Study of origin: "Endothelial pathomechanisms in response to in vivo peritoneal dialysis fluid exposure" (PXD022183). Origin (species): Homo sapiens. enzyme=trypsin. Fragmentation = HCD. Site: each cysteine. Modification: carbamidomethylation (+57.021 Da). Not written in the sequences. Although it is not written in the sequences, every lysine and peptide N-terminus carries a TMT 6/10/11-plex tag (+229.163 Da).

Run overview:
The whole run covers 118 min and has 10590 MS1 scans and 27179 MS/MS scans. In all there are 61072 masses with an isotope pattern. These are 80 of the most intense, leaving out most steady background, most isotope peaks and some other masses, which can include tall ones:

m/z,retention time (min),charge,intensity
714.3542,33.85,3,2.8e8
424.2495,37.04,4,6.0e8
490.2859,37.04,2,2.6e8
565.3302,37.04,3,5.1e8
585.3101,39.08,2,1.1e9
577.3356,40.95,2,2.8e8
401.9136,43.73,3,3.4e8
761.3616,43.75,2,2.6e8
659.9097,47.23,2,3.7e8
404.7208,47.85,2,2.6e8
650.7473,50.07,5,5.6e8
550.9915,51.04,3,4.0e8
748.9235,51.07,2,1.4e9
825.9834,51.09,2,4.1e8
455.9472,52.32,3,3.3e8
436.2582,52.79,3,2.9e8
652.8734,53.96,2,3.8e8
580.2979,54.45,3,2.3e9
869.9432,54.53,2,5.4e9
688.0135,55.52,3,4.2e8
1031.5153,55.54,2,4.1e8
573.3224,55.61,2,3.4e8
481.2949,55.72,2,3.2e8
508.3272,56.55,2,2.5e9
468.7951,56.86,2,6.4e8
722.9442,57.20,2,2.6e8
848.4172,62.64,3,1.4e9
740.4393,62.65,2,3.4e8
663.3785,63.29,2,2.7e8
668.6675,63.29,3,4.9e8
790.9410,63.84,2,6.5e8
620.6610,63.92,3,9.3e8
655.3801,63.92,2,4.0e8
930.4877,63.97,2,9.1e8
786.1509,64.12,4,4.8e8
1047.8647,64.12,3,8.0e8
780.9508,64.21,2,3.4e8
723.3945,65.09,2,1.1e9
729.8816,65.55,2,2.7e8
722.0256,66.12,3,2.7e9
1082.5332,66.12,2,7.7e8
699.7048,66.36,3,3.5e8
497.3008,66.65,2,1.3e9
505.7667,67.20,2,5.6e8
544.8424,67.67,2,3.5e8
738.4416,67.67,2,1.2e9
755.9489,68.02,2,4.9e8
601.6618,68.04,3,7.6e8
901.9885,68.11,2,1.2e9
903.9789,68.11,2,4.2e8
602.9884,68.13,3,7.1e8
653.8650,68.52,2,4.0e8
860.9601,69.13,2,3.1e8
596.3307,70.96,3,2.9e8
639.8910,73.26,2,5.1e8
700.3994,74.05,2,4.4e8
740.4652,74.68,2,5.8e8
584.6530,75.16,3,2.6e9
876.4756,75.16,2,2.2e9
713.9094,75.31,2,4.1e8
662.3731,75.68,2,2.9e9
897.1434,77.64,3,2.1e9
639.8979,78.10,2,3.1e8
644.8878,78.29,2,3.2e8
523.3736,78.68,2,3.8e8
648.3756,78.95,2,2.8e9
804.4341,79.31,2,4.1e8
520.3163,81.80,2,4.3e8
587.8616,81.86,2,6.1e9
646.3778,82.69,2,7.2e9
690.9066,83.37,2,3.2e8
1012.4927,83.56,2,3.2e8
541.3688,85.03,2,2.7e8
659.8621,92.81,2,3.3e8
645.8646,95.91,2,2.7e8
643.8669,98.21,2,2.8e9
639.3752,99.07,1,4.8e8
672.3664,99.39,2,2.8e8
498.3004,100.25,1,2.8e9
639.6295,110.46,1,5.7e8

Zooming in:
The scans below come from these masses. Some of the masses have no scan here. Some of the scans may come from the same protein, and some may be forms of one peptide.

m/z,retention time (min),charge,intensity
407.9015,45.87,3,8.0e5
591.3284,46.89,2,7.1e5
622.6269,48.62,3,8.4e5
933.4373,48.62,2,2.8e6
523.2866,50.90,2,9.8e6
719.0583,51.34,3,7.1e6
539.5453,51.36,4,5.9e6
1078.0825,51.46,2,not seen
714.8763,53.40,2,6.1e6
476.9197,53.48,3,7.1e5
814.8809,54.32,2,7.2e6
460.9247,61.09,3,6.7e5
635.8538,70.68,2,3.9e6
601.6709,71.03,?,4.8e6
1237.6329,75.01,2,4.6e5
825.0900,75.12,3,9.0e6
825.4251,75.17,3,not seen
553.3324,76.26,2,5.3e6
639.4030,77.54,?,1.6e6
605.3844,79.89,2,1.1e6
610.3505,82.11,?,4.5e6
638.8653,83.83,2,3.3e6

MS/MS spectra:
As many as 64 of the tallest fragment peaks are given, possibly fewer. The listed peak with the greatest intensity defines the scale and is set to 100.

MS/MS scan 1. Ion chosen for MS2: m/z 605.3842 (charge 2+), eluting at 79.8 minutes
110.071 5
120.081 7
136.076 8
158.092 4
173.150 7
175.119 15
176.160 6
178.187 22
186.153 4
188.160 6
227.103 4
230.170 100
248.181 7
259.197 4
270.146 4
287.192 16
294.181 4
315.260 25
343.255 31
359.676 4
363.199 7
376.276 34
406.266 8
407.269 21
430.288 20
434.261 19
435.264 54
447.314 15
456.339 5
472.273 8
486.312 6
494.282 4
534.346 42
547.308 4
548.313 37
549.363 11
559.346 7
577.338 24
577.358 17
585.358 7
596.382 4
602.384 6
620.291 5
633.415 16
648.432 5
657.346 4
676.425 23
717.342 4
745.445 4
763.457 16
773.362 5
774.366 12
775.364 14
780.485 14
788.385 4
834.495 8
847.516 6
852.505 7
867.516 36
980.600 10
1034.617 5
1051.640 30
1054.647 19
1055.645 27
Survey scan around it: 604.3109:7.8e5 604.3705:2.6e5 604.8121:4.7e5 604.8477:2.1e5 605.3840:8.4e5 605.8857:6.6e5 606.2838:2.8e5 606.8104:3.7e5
Annotation: imm(F) 120.08 | cleaved tag 230.17 | a1 315.26 | b1 343.26 | y1 376.28 | b2 430.29 | y6(2+) 434.26 | y2 447.31 | y3 534.35 | a3 549.36 | b3-18 559.35 | b3 577.36 | parent-18(2+) 596.38 | y4 633.42 | a4 648.43 | b4 676.43 | b5-18 745.45 | b5 763.46 | y5 780.49 | b6 834.50 | y6 867.52
Suggested sequence: LSFVSAK
Probability: 99%
From: Nectin-2 (NECTIN2, Q92692)

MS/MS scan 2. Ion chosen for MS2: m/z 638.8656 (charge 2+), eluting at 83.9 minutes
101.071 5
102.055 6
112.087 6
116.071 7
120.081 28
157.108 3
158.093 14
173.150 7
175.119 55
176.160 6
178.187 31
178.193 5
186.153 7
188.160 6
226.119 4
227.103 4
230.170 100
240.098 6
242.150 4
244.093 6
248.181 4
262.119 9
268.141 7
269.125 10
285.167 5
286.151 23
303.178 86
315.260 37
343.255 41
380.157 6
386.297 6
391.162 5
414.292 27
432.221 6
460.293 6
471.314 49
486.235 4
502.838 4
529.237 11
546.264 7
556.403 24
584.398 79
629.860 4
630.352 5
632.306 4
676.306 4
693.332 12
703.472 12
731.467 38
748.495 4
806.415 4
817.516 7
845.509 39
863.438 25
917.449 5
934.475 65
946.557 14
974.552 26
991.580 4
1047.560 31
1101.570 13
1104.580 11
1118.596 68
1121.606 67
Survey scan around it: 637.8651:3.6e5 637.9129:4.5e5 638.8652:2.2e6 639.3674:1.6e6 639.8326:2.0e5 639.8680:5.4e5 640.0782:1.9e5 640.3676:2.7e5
Annotation: imm(Q) 101.07 | imm(E) 102.06 | imm(R-17) 112.09 | imm(F) 120.08 | y1-18 157.11 | y1-17 158.09 | y1 175.12 | cleaved tag 230.17 | AGL internal 242.15 | NE internal 244.09 | FN internal 262.12 | y2-18 285.17 | y2-17 286.15 | y2 303.18 | a1 315.26 | b1 343.26 | a2 386.30 | FNE internal 391.16 | b2 414.29 | y3 432.22 | b3 471.31 | y4-17 529.24 | y4 546.26 | a4 556.40 | b4 584.40 | parent-18(2+) 629.86 | parent-17(2+) 630.35 | y5-17 676.31 | y5 693.33 | a5 703.47 | b5 731.47 | y6 806.42 | a6 817.52 | b6 845.51 | y7 863.44 | y8-17 917.45 | y8 934.48 | a7 946.56 | b7 974.55
Suggested sequence: LAGLFNEQR
Probability: 99%
From: Hypoxia up-regulated protein 1 (HYOU1, Q9Y4L1)

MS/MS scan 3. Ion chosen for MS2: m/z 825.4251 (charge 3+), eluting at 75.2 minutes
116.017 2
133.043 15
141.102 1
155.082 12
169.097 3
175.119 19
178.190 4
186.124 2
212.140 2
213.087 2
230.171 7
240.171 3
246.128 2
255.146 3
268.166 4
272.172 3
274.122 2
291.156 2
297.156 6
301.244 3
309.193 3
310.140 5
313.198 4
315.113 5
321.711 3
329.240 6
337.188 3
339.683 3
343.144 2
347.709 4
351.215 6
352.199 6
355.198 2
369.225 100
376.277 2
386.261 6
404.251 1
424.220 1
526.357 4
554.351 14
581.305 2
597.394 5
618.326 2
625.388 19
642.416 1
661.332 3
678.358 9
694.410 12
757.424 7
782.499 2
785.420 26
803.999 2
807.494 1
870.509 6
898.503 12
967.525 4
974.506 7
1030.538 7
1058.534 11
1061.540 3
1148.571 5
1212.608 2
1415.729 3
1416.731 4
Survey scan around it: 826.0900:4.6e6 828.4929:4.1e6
Annotation: imm(C(cam)) 133.04 | PA-28 internal 141.10 | GP internal 155.08 | PA internal 169.10 | y1 175.12 | PD internal 213.09 | cleaved tag 230.17 | CL-28 internal 246.13 | y2-17 255.15 | PGL internal 268.17 | y2 272.17 | CL internal 274.12 | y5(2+) 291.16 | PAQ internal 297.16 | a1 301.24 | PPD internal 310.14 | CPG internal 315.11 | b1 329.24 | y6(2+) 339.68 | y3-18 351.22 | y3-17 352.20 | PGLS internal 355.20 | y3 369.23 | b2 386.26 | a4 526.36 | b4 554.35 | y5 581.31 | a5 597.39 | b5 625.39 | y6-17 661.33 | y6 678.36 | a6 757.42 | b6 785.42 | a7 870.51 | b7 898.50 | y9 974.51 | a8 1030.54 | b8 1058.53 | y10 1061.54 | y11 1148.57 | b10 1212.61 | y14 1415.73 | y14 M+1 1416.73
Suggested sequence: VGPAACLCPGLSSPAQPPDPPR as its M+1 isotope
Probability: 99%
From: LRRN4 C-terminal-like protein (LRRN4CL, Q8ND94)

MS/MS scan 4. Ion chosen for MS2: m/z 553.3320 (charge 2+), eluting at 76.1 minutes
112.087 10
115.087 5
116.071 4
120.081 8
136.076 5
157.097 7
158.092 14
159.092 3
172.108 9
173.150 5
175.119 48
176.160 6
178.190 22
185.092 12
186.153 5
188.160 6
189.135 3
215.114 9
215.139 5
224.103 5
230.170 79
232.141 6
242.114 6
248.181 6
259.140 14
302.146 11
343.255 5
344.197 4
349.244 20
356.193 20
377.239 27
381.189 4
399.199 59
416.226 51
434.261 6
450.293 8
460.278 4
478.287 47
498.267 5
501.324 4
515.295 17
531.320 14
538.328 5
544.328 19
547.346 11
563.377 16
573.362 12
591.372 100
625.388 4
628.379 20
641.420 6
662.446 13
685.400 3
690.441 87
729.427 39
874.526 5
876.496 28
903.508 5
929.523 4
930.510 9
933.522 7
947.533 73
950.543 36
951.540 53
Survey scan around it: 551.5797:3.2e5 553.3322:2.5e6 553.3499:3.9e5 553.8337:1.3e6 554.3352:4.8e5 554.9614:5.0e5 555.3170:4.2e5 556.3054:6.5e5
Annotation: imm(R-17) 112.09 | imm(F) 120.08 | PS-28 internal 157.10 | y1-17 158.09 | y1 175.12 | PS internal 185.09 | y2-17 215.11 | TL internal 215.14 | PSG-18 internal 224.10 | cleaved tag 230.17 | y2 232.14 | PSG internal 242.11 | y3-17 302.15 | a1 349.24 | b1 377.24 | y4-17 399.20 | y4 416.23 | a2 450.29 | b2-18 460.28 | b2 478.29 | y5-17 498.27 | y5 515.30 | parent-18(2+) 544.33 | a3 563.38 | b3-18 573.36 | b3 591.37 | y6 628.38 | a4 662.45 | b4 690.44 | y7 729.43 | b6 874.53
Suggested sequence: FTLVPSGR
Probability: 99%
From: Nectin-2 (NECTIN2, Q92692)

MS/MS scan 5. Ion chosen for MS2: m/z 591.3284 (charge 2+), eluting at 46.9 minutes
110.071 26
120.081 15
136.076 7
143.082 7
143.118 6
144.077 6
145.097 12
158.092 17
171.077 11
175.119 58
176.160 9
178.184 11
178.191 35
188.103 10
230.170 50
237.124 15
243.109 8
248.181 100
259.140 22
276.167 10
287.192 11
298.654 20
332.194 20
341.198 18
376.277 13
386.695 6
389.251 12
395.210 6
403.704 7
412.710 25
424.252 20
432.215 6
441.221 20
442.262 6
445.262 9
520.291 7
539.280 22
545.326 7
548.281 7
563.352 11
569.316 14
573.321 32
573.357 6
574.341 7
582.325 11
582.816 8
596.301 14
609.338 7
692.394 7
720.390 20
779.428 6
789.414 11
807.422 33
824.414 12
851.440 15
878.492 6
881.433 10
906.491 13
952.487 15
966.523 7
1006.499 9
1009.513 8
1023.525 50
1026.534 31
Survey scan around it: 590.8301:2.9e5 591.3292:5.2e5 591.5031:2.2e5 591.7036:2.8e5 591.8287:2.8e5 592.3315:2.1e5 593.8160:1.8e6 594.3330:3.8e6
Annotation: imm(F) 120.08 | y1-17 158.09 | y1 175.12 | cleaved tag 230.17 | y2-17 259.14 | y2 276.17 | b2 445.26 | a3 545.33 | b3 573.32 | parent-18(2+) 582.33 | parent-17(2+) 582.82 | y5 609.34 | a4 692.39 | b4 720.39 | a5 779.43 | b5-18 789.41 | b5 807.42 | y7 851.44 | a6 878.49 | b6 906.49
Suggested sequence: TNQFSVTR
Probability: 99%
From: Endoplasmic reticulum-Golgi intermediate compartment protein 3 (ERGIC3, Q9Y282)

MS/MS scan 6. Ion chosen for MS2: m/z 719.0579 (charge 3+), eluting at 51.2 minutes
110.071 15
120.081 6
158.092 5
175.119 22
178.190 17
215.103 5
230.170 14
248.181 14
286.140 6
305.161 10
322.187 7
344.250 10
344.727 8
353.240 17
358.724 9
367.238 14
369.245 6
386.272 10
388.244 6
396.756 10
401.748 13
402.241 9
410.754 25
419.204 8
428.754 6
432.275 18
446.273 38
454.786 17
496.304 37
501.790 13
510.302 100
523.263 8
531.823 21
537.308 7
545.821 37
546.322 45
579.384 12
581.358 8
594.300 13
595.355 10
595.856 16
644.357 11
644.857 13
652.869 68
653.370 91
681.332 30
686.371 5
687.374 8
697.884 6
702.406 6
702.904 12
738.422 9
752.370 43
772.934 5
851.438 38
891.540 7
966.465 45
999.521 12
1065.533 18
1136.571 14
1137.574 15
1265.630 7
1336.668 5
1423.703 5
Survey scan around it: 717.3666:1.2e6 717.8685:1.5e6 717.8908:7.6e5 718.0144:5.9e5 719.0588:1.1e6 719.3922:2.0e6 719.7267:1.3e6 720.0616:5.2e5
Annotation: imm(H) 110.07 | imm(F) 120.08 | y1-17 158.09 | y1 175.12 | VD internal 215.10 | cleaved tag 230.17 | AVD internal 286.14 | y2-17 305.16 | y2 322.19 | b4-17(2+) 358.72 | b4(2+) 367.24 | b1 386.27 | b5-18(2+) 401.75 | b5-17(2+) 402.24 | b5(2+) 410.75 | y3-17 419.20 | b6(2+) 446.27 | b7-17(2+) 501.79 | b7(2+) 510.30 | y4 523.26 | b8-17(2+) 537.31 | b8(2+) 545.82 | b8(2+) M+1 546.32 | b3-17 579.38 | y5 594.30 | b9(2+) 595.36 | b10-17(2+) 644.36 | b10-17(2+) M+1 644.86 | b10(2+) 652.87 | b10(2+) M+1 653.37 | y6 681.33 | b11(2+) 702.41 | y7 752.37 | y8 851.44 | b6 891.54 | y9 966.47 | y10 1065.53 | y11 1136.57 | y11 M+1 1137.57
Suggested sequence: RPLHSAQAVDVASASNFR
Probability: 99%
From: Aminopeptidase B (RNPEP, Q9H4A4)

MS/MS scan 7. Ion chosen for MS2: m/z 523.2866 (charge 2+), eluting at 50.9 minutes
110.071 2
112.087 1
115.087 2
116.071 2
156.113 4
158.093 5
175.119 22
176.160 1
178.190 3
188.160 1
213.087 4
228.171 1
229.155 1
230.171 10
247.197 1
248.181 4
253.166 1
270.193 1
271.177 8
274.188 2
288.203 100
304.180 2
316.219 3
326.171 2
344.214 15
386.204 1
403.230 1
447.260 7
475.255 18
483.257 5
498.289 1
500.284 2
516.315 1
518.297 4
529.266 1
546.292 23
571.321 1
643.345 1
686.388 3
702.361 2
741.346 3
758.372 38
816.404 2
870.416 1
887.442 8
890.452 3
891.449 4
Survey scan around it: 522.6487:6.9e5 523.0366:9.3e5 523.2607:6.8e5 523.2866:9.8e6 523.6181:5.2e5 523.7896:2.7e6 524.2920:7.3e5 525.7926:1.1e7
Annotation: imm(R-17) 112.09 | y1-17 158.09 | y1 175.12 | PD internal 213.09 | cleaved tag 230.17 | y2-18 270.19 | y2-17 271.18 | y2 288.20 | a1 316.22 | PDL internal 326.17 | b1 344.21 | y3-17 386.20 | y3 403.23 | a2 447.26 | b2 475.26 | y4-17 483.26 | y4 500.28 | a3 518.30 | b3-17 529.27 | b3 546.29 | y5 571.32 | b4 643.35 | y6 702.36 | b5-17 741.35 | b5 758.37
Suggested sequence: NMAPDLR
Probability: 99%
From: Alpha-adducin (ADD1, P35611)

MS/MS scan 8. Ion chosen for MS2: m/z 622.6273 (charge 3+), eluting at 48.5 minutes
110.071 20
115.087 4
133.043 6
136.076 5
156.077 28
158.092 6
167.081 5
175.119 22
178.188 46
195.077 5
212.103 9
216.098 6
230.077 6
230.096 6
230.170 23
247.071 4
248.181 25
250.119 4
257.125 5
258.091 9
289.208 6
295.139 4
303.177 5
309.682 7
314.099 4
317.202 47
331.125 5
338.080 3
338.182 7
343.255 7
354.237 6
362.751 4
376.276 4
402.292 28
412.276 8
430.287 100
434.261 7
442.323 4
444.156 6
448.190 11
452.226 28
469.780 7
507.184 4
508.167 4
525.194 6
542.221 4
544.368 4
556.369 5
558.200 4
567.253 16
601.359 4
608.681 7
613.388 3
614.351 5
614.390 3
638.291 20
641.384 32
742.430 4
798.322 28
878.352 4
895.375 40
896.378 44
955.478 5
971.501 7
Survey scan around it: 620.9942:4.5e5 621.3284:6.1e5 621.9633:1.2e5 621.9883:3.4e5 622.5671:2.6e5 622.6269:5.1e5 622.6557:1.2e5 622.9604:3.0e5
Annotation: imm(C(cam)) 133.04 | imm(Y) 136.08 | y1-17 158.09 | y1 175.12 | PN internal 212.10 | NT internal 216.10 | ND internal 230.08 | PC-28 internal 230.10 | cleaved tag 230.17 | PC internal 258.09 | a1 289.21 | b1 317.20 | TND internal 331.13 | y2 338.18 | a2 402.29 | b2-18 412.28 | b2 430.29 | DPCA internal 444.16 | y7(2+) 448.19 | y3 452.23 | PNTND internal 542.22 | PCADN internal 558.20 | y4 567.25 | a4 613.39 | y5 638.29 | b4 641.38 | b5 742.43 | y6 798.32 | y7-17 878.35 | y7 895.38 | y7 M+1 896.38 | b7 971.50
Suggested sequence: SIPNTNDPCADNYR
Probability: 99%
From: Mast cell carboxypeptidase A (CPA3, P15088)

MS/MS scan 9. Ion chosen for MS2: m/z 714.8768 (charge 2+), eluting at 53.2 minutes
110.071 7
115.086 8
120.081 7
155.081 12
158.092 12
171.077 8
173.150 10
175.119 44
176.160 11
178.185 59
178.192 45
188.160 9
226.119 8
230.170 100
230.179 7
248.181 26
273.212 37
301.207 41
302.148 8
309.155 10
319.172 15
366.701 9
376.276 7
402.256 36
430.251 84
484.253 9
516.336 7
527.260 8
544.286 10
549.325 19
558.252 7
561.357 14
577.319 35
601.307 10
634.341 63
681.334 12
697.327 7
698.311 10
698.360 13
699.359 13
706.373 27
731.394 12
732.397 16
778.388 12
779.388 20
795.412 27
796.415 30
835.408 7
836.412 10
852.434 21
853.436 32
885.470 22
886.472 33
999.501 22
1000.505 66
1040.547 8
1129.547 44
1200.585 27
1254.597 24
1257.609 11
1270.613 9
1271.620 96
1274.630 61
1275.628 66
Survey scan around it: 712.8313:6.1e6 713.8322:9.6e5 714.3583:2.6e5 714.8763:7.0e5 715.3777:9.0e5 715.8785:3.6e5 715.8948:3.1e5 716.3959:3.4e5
Annotation: imm(F) 120.08 | y1-17 158.09 | y1 175.12 | PGA internal 226.12 | cleaved tag 230.17 | a1 273.21 | b1 301.21 | y3-17 302.15 | GPPG internal 309.16 | y3 319.17 | a2 402.26 | b2 430.25 | y6-17 527.26 | y6 544.29 | a3 549.33 | b3 577.32 | y7 601.31 | b4 634.34 | y8-17 681.33 | y8 698.36 | b5 731.39 | y9-17 778.39 | y9 795.41 | y10-17 835.41 | y10 852.43 | b7 885.47 | y11 999.50
Suggested sequence: AEFGPPGPGAGSR
Probability: 99%
From: Aminopeptidase B (RNPEP, Q9H4A4)

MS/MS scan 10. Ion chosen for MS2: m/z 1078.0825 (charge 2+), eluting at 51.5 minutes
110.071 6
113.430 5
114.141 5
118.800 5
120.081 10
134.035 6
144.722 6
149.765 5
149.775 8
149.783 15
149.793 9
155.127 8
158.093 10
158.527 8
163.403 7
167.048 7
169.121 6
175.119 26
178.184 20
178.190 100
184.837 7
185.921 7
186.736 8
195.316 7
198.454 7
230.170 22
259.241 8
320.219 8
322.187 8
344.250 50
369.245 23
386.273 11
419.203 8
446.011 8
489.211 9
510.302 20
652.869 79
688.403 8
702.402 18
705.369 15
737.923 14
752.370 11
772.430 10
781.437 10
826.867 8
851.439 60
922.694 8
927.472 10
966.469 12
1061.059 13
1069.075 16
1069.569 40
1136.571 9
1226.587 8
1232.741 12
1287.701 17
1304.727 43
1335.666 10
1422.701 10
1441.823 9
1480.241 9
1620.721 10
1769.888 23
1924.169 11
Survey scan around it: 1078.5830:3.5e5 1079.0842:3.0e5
Same neutral mass as scan 6, in a different charge state and at about the same time. The peaks in common include that scan's b10(2+), b11(2+), y1, y2, y7, y8, y9 and y11.
Annotation: imm(H) 110.07 | imm(F) 120.08 | y1-17 158.09 | y1 175.12 | cleaved tag 230.17 | y2 322.19 | b1 386.27 | y3-17 419.20 | b10(2+) 652.87 | b11(2+) 702.40 | b12(2+) 737.92 | y7 752.37 | b13-18(2+) 772.43 | b13(2+) 781.44 | y8 851.44 | y9 966.47 | parent-18(2+) 1069.08 | parent-17(2+) 1069.57 | y11 1136.57 | b10-17 1287.70 | b10 1304.73 | y13 1335.67 | y14 1422.70 | y17 1769.89
Suggested sequence: RPLHSAQAVDVASASNFR
Probability: 99%
From: Aminopeptidase B (RNPEP, Q9H4A4)

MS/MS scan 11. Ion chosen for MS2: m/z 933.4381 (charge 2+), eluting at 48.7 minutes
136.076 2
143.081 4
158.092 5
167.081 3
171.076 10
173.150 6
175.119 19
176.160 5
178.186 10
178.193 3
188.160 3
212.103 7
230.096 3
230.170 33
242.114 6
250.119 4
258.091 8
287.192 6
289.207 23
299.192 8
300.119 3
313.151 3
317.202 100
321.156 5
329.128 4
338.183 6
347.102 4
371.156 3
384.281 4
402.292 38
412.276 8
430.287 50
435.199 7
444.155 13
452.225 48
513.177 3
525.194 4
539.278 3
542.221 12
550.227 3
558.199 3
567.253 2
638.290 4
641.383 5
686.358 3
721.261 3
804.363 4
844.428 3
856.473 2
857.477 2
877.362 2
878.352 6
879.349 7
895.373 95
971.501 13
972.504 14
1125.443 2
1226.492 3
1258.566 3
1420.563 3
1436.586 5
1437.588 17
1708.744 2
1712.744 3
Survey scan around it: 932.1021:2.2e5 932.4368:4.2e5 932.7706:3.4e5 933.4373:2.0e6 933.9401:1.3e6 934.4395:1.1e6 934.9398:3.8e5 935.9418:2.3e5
The same neutral mass as scan 8, at another charge and at about the same time. The peaks in common include that scan's b4, b7, y1, y2, y3, y4, y5 and y7.
Annotation: imm(Y) 136.08 | y1-17 158.09 | y1 175.12 | PN internal 212.10 | PC-28 internal 230.10 | cleaved tag 230.17 | PC internal 258.09 | a1 289.21 | PNT internal 313.15 | b1 317.20 | y2-17 321.16 | PCA internal 329.13 | y2 338.18 | CAD internal 347.10 | a2 402.29 | b2-18 412.28 | b2 430.29 | y3-17 435.20 | DPCA internal 444.16 | y3 452.23 | PNTND internal 542.22 | y4-17 550.23 | PCADN internal 558.20 | y4 567.25 | y5 638.29 | b4 641.38 | PCADNY internal 721.26 | b6 856.47 | b6 M+1 857.48 | y7-18 877.36 | y7-17 878.35 | y7-17 M+1 879.35 | y7 895.37 | b7 971.50 | b7 M+1 972.50 | y12 1436.59
Suggested sequence: SIPNTNDPCADNYR
Probability: 99%
From: Mast cell carboxypeptidase A (CPA3, P15088)

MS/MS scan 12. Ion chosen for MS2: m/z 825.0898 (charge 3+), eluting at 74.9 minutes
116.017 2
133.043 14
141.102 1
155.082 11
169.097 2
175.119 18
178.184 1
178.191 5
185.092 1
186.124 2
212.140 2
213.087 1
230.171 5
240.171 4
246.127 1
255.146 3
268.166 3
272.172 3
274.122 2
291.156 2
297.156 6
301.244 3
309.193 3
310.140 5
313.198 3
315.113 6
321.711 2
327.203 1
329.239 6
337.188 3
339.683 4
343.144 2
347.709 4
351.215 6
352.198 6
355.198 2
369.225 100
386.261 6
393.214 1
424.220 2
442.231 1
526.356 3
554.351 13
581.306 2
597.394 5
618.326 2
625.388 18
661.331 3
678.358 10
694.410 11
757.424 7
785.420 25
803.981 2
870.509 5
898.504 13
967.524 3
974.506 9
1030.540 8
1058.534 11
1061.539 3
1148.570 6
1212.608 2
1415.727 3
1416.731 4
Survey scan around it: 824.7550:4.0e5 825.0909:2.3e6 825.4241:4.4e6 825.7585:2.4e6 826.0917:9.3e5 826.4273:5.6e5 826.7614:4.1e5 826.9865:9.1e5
Annotation: imm(C(cam)) 133.04 | PA-28 internal 141.10 | GP internal 155.08 | PA internal 169.10 | y1 175.12 | SP internal 185.09 | PD internal 213.09 | cleaved tag 230.17 | CL-28 internal 246.13 | y2-17 255.15 | PGL internal 268.17 | y2 272.17 | CL internal 274.12 | y5(2+) 291.16 | PAQ internal 297.16 | a1 301.24 | PPD internal 310.14 | CPG internal 315.11 | b1 329.24 | y6(2+) 339.68 | y3-18 351.22 | y3-17 352.20 | PGLS internal 355.20 | y3 369.23 | b2 386.26 | PGLSS internal 442.23 | a4 526.36 | b4 554.35 | y5 581.31 | a5 597.39 | b5 625.39 | y6-17 661.33 | y6 678.36 | a6 757.42 | b6 785.42 | a7 870.51 | b7 898.50 | y9 974.51 | a8 1030.54 | b8 1058.53 | y10 1061.54 | y11 1148.57 | b10 1212.61 | y14 1415.73 | y14 M+1 1416.73
Suggested sequence: VGPAACLCPGLSSPAQPPDPPR
Probability: 99%
From: LRRN4 C-terminal-like protein (LRRN4CL, Q8ND94)

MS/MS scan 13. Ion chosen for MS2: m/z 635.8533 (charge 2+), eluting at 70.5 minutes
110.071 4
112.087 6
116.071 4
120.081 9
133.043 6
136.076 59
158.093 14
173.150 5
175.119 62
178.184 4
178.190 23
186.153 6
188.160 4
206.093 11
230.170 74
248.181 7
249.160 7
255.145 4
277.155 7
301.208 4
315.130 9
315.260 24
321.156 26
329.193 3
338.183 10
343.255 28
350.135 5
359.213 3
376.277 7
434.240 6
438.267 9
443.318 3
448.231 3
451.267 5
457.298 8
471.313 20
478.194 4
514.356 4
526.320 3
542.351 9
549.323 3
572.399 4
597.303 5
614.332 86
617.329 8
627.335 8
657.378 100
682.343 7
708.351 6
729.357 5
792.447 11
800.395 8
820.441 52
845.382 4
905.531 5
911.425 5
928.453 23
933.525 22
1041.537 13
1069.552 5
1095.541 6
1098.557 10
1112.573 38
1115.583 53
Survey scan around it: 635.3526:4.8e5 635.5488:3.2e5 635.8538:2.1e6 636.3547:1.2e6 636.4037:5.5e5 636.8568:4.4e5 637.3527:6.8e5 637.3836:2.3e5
Annotation: imm(R-17) 112.09 | imm(Y) 136.08 | y1-17 158.09 | y1 175.12 | cleaved tag 230.17 | YL-28 internal 249.16 | YL internal 277.16 | QAD internal 315.13 | a1 315.26 | y2-17 321.16 | y2 338.18 | b1 343.26 | ADY internal 350.14 | y3-17 434.24 | a2 443.32 | y3 451.27 | b2 471.31 | QADY internal 478.19 | a3 514.36 | b3 542.35 | y4-17 597.30 | y4 614.33 | parent-17(2+) 627.34 | b4 657.38 | y5 729.36 | a5 792.45 | y6 800.40 | b5 820.44 | a6 905.53 | y7-17 911.43 | y7 928.45 | b6 933.53
Suggested sequence: IQADYLYR
Probability: 99%
From: NADH dehydrogenase [ubiquinone] iron-sulfur protein 8, mitochondrial (NDUFS8, O00217)

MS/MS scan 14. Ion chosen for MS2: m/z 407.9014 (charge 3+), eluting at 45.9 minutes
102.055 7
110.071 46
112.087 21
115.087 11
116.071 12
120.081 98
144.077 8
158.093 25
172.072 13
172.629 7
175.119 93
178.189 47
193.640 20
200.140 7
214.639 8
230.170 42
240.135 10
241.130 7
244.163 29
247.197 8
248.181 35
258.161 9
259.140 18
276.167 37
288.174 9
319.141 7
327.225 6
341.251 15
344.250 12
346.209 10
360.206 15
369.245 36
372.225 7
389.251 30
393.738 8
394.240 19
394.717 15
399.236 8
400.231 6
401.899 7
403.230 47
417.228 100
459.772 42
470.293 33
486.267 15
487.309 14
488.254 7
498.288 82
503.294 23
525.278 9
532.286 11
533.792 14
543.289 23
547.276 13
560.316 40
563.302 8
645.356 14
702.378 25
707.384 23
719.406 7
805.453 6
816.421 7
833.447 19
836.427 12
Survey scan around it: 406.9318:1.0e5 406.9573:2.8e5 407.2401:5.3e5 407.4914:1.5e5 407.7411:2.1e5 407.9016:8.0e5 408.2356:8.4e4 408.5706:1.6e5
Annotation: imm(E) 102.06 | imm(R-17) 112.09 | imm(F) 120.08 | GN-28 internal 144.08 | y1-17 158.09 | GN internal 172.07 | y1 175.12 | b1(2+) 193.64 | cleaved tag 230.17 | b2(2+) 258.16 | y2-17 259.14 | y2 276.17 | FGN internal 319.14 | b4(2+) 360.21 | y3-17 372.23 | y3 389.25 | parent-18(3+) 401.90 | b5(2+) 417.23 | y4-17 486.27 | b2-17 498.29 | y4 503.29 | y5-17 543.29 | y5 560.32 | b3-17 645.36 | b4-17 702.38 | y6 707.38 | b4 719.41 | a5 805.45 | b5-17 816.42 | b5 833.45 | y7 836.43
Suggested sequence: REFGNLTR
Probability: 99%
From: Cytochrome b-c1 complex subunit 8 (UQCRQ, O14949)

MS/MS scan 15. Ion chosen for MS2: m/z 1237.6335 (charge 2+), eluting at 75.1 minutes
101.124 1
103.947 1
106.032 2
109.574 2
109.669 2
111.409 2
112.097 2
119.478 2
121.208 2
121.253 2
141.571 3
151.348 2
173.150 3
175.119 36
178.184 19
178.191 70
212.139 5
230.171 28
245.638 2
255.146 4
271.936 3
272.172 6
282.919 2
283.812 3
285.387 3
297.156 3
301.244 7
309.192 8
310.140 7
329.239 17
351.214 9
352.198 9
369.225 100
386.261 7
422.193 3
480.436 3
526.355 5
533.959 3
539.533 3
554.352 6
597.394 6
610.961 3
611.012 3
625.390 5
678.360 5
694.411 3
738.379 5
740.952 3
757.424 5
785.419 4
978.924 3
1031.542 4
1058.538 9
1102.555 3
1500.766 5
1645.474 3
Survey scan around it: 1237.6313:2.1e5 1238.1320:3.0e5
Annotation: y1 175.12 | cleaved tag 230.17 | y2-17 255.15 | y2 272.17 | PAQ internal 297.16 | a1 301.24 | PPD internal 310.14 | b1 329.24 | y3-18 351.21 | y3-17 352.20 | y3 369.23 | b2 386.26 | a4 526.36 | b4 554.35 | a5 597.39 | b5 625.39 | y6 678.36 | a6 757.42 | b6 785.42 | b8 1058.54
Suggested sequence: VGPAACLCPGLSSPAQPPDPPR as its M+1 isotope
Probability: 90%
From: LRRN4 C-terminal-like protein (LRRN4CL, Q8ND94)

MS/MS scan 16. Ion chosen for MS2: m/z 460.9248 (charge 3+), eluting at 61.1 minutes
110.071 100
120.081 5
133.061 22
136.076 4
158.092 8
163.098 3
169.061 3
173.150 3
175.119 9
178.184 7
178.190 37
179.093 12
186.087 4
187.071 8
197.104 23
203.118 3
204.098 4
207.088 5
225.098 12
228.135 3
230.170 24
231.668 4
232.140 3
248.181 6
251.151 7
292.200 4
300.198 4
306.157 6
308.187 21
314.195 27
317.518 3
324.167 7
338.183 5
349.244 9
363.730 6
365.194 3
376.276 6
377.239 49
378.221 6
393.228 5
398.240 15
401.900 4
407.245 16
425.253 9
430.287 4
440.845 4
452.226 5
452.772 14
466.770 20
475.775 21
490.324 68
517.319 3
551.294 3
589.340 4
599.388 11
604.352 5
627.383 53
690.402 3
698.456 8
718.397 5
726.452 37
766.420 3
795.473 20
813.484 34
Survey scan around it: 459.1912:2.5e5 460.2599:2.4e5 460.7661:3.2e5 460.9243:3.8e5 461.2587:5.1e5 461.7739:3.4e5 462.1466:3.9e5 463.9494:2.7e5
Annotation: imm(H) 110.07 | imm(F) 120.08 | y1 133.06 | y2-18 186.09 | y2-17 187.07 | SH-28 internal 197.10 | y2 204.10 | SH-18 internal 207.09 | SH internal 225.10 | LN internal 228.14 | cleaved tag 230.17 | IH internal 251.15 | HVS-18 internal 306.16 | b3(2+) 314.20 | HVS internal 324.17 | SHL internal 338.18 | a1 349.24 | b4(2+) 363.73 | HLN internal 365.19 | b1 377.24 | b5-18(2+) 398.24 | b5(2+) 407.25 | SHLN internal 452.23 | b6-18(2+) 466.77 | b6(2+) 475.78 | b2 490.32 | b8(2+) 589.34 | a3 599.39 | b3 627.38 | a4 698.46 | b4 726.45 | b5-18 795.47 | b5 813.48
Suggested sequence: FIHVSHLNAN
Probability: 99%
From: NADH dehydrogenase [ubiquinone] 1 alpha subcomplex subunit 9, mitochondrial (NDUFA9, Q16795)

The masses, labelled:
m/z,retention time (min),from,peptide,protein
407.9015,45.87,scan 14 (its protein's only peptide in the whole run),REFGNLTR,UQCRQ (rests on one peptide)
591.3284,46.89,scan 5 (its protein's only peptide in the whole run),TNQFSVTR,ERGIC3 (rests on one peptide)
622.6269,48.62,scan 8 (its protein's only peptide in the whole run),SIPNTNDPCADNYR,CPA3 (rests on one peptide)
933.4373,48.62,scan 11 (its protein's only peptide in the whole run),SIPNTNDPCADNYR,CPA3 (rests on one peptide)
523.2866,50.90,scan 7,NMAPDLR,ADD1
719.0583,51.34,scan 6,RPLHSAQAVDVASASNFR,RNPEP
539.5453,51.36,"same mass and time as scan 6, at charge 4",RPLHSAQAVDVASASNFR,RNPEP
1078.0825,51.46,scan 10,RPLHSAQAVDVASASNFR,RNPEP
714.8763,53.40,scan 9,AEFGPPGPGAGSR,RNPEP
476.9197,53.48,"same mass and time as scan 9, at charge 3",AEFGPPGPGAGSR,RNPEP
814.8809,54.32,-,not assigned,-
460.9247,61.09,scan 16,FIHVSHLNAN,NDUFA9
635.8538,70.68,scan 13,IQADYLYR,NDUFS8
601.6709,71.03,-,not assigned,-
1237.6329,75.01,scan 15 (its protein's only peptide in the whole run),VGPAACLCPGLSSPAQPPDPPR as its M+1 isotope,LRRN4CL (rests on one peptide)
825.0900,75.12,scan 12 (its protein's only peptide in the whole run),VGPAACLCPGLSSPAQPPDPPR,LRRN4CL (rests on one peptide)
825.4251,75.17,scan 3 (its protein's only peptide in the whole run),VGPAACLCPGLSSPAQPPDPPR as its M+1 isotope,LRRN4CL (rests on one peptide)
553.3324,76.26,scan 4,FTLVPSGR,NECTIN2
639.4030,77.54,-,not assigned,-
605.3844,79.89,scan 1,LSFVSAK,NECTIN2
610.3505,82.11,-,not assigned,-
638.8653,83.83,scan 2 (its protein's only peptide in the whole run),LAGLFNEQR,HYOU1 (rests on one peptide)

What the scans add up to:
- Scans 1 and 4: 2 peptides of Nectin-2 (NECTIN2, Q92692). These scans cover residues 103-109 and 223-230 of its 538 residues.
- Scans 6, 9 and 10: 2 peptides of Aminopeptidase B (RNPEP, Q9H4A4). These scans cover residues 15-32 and 45-57 of its 650 residues.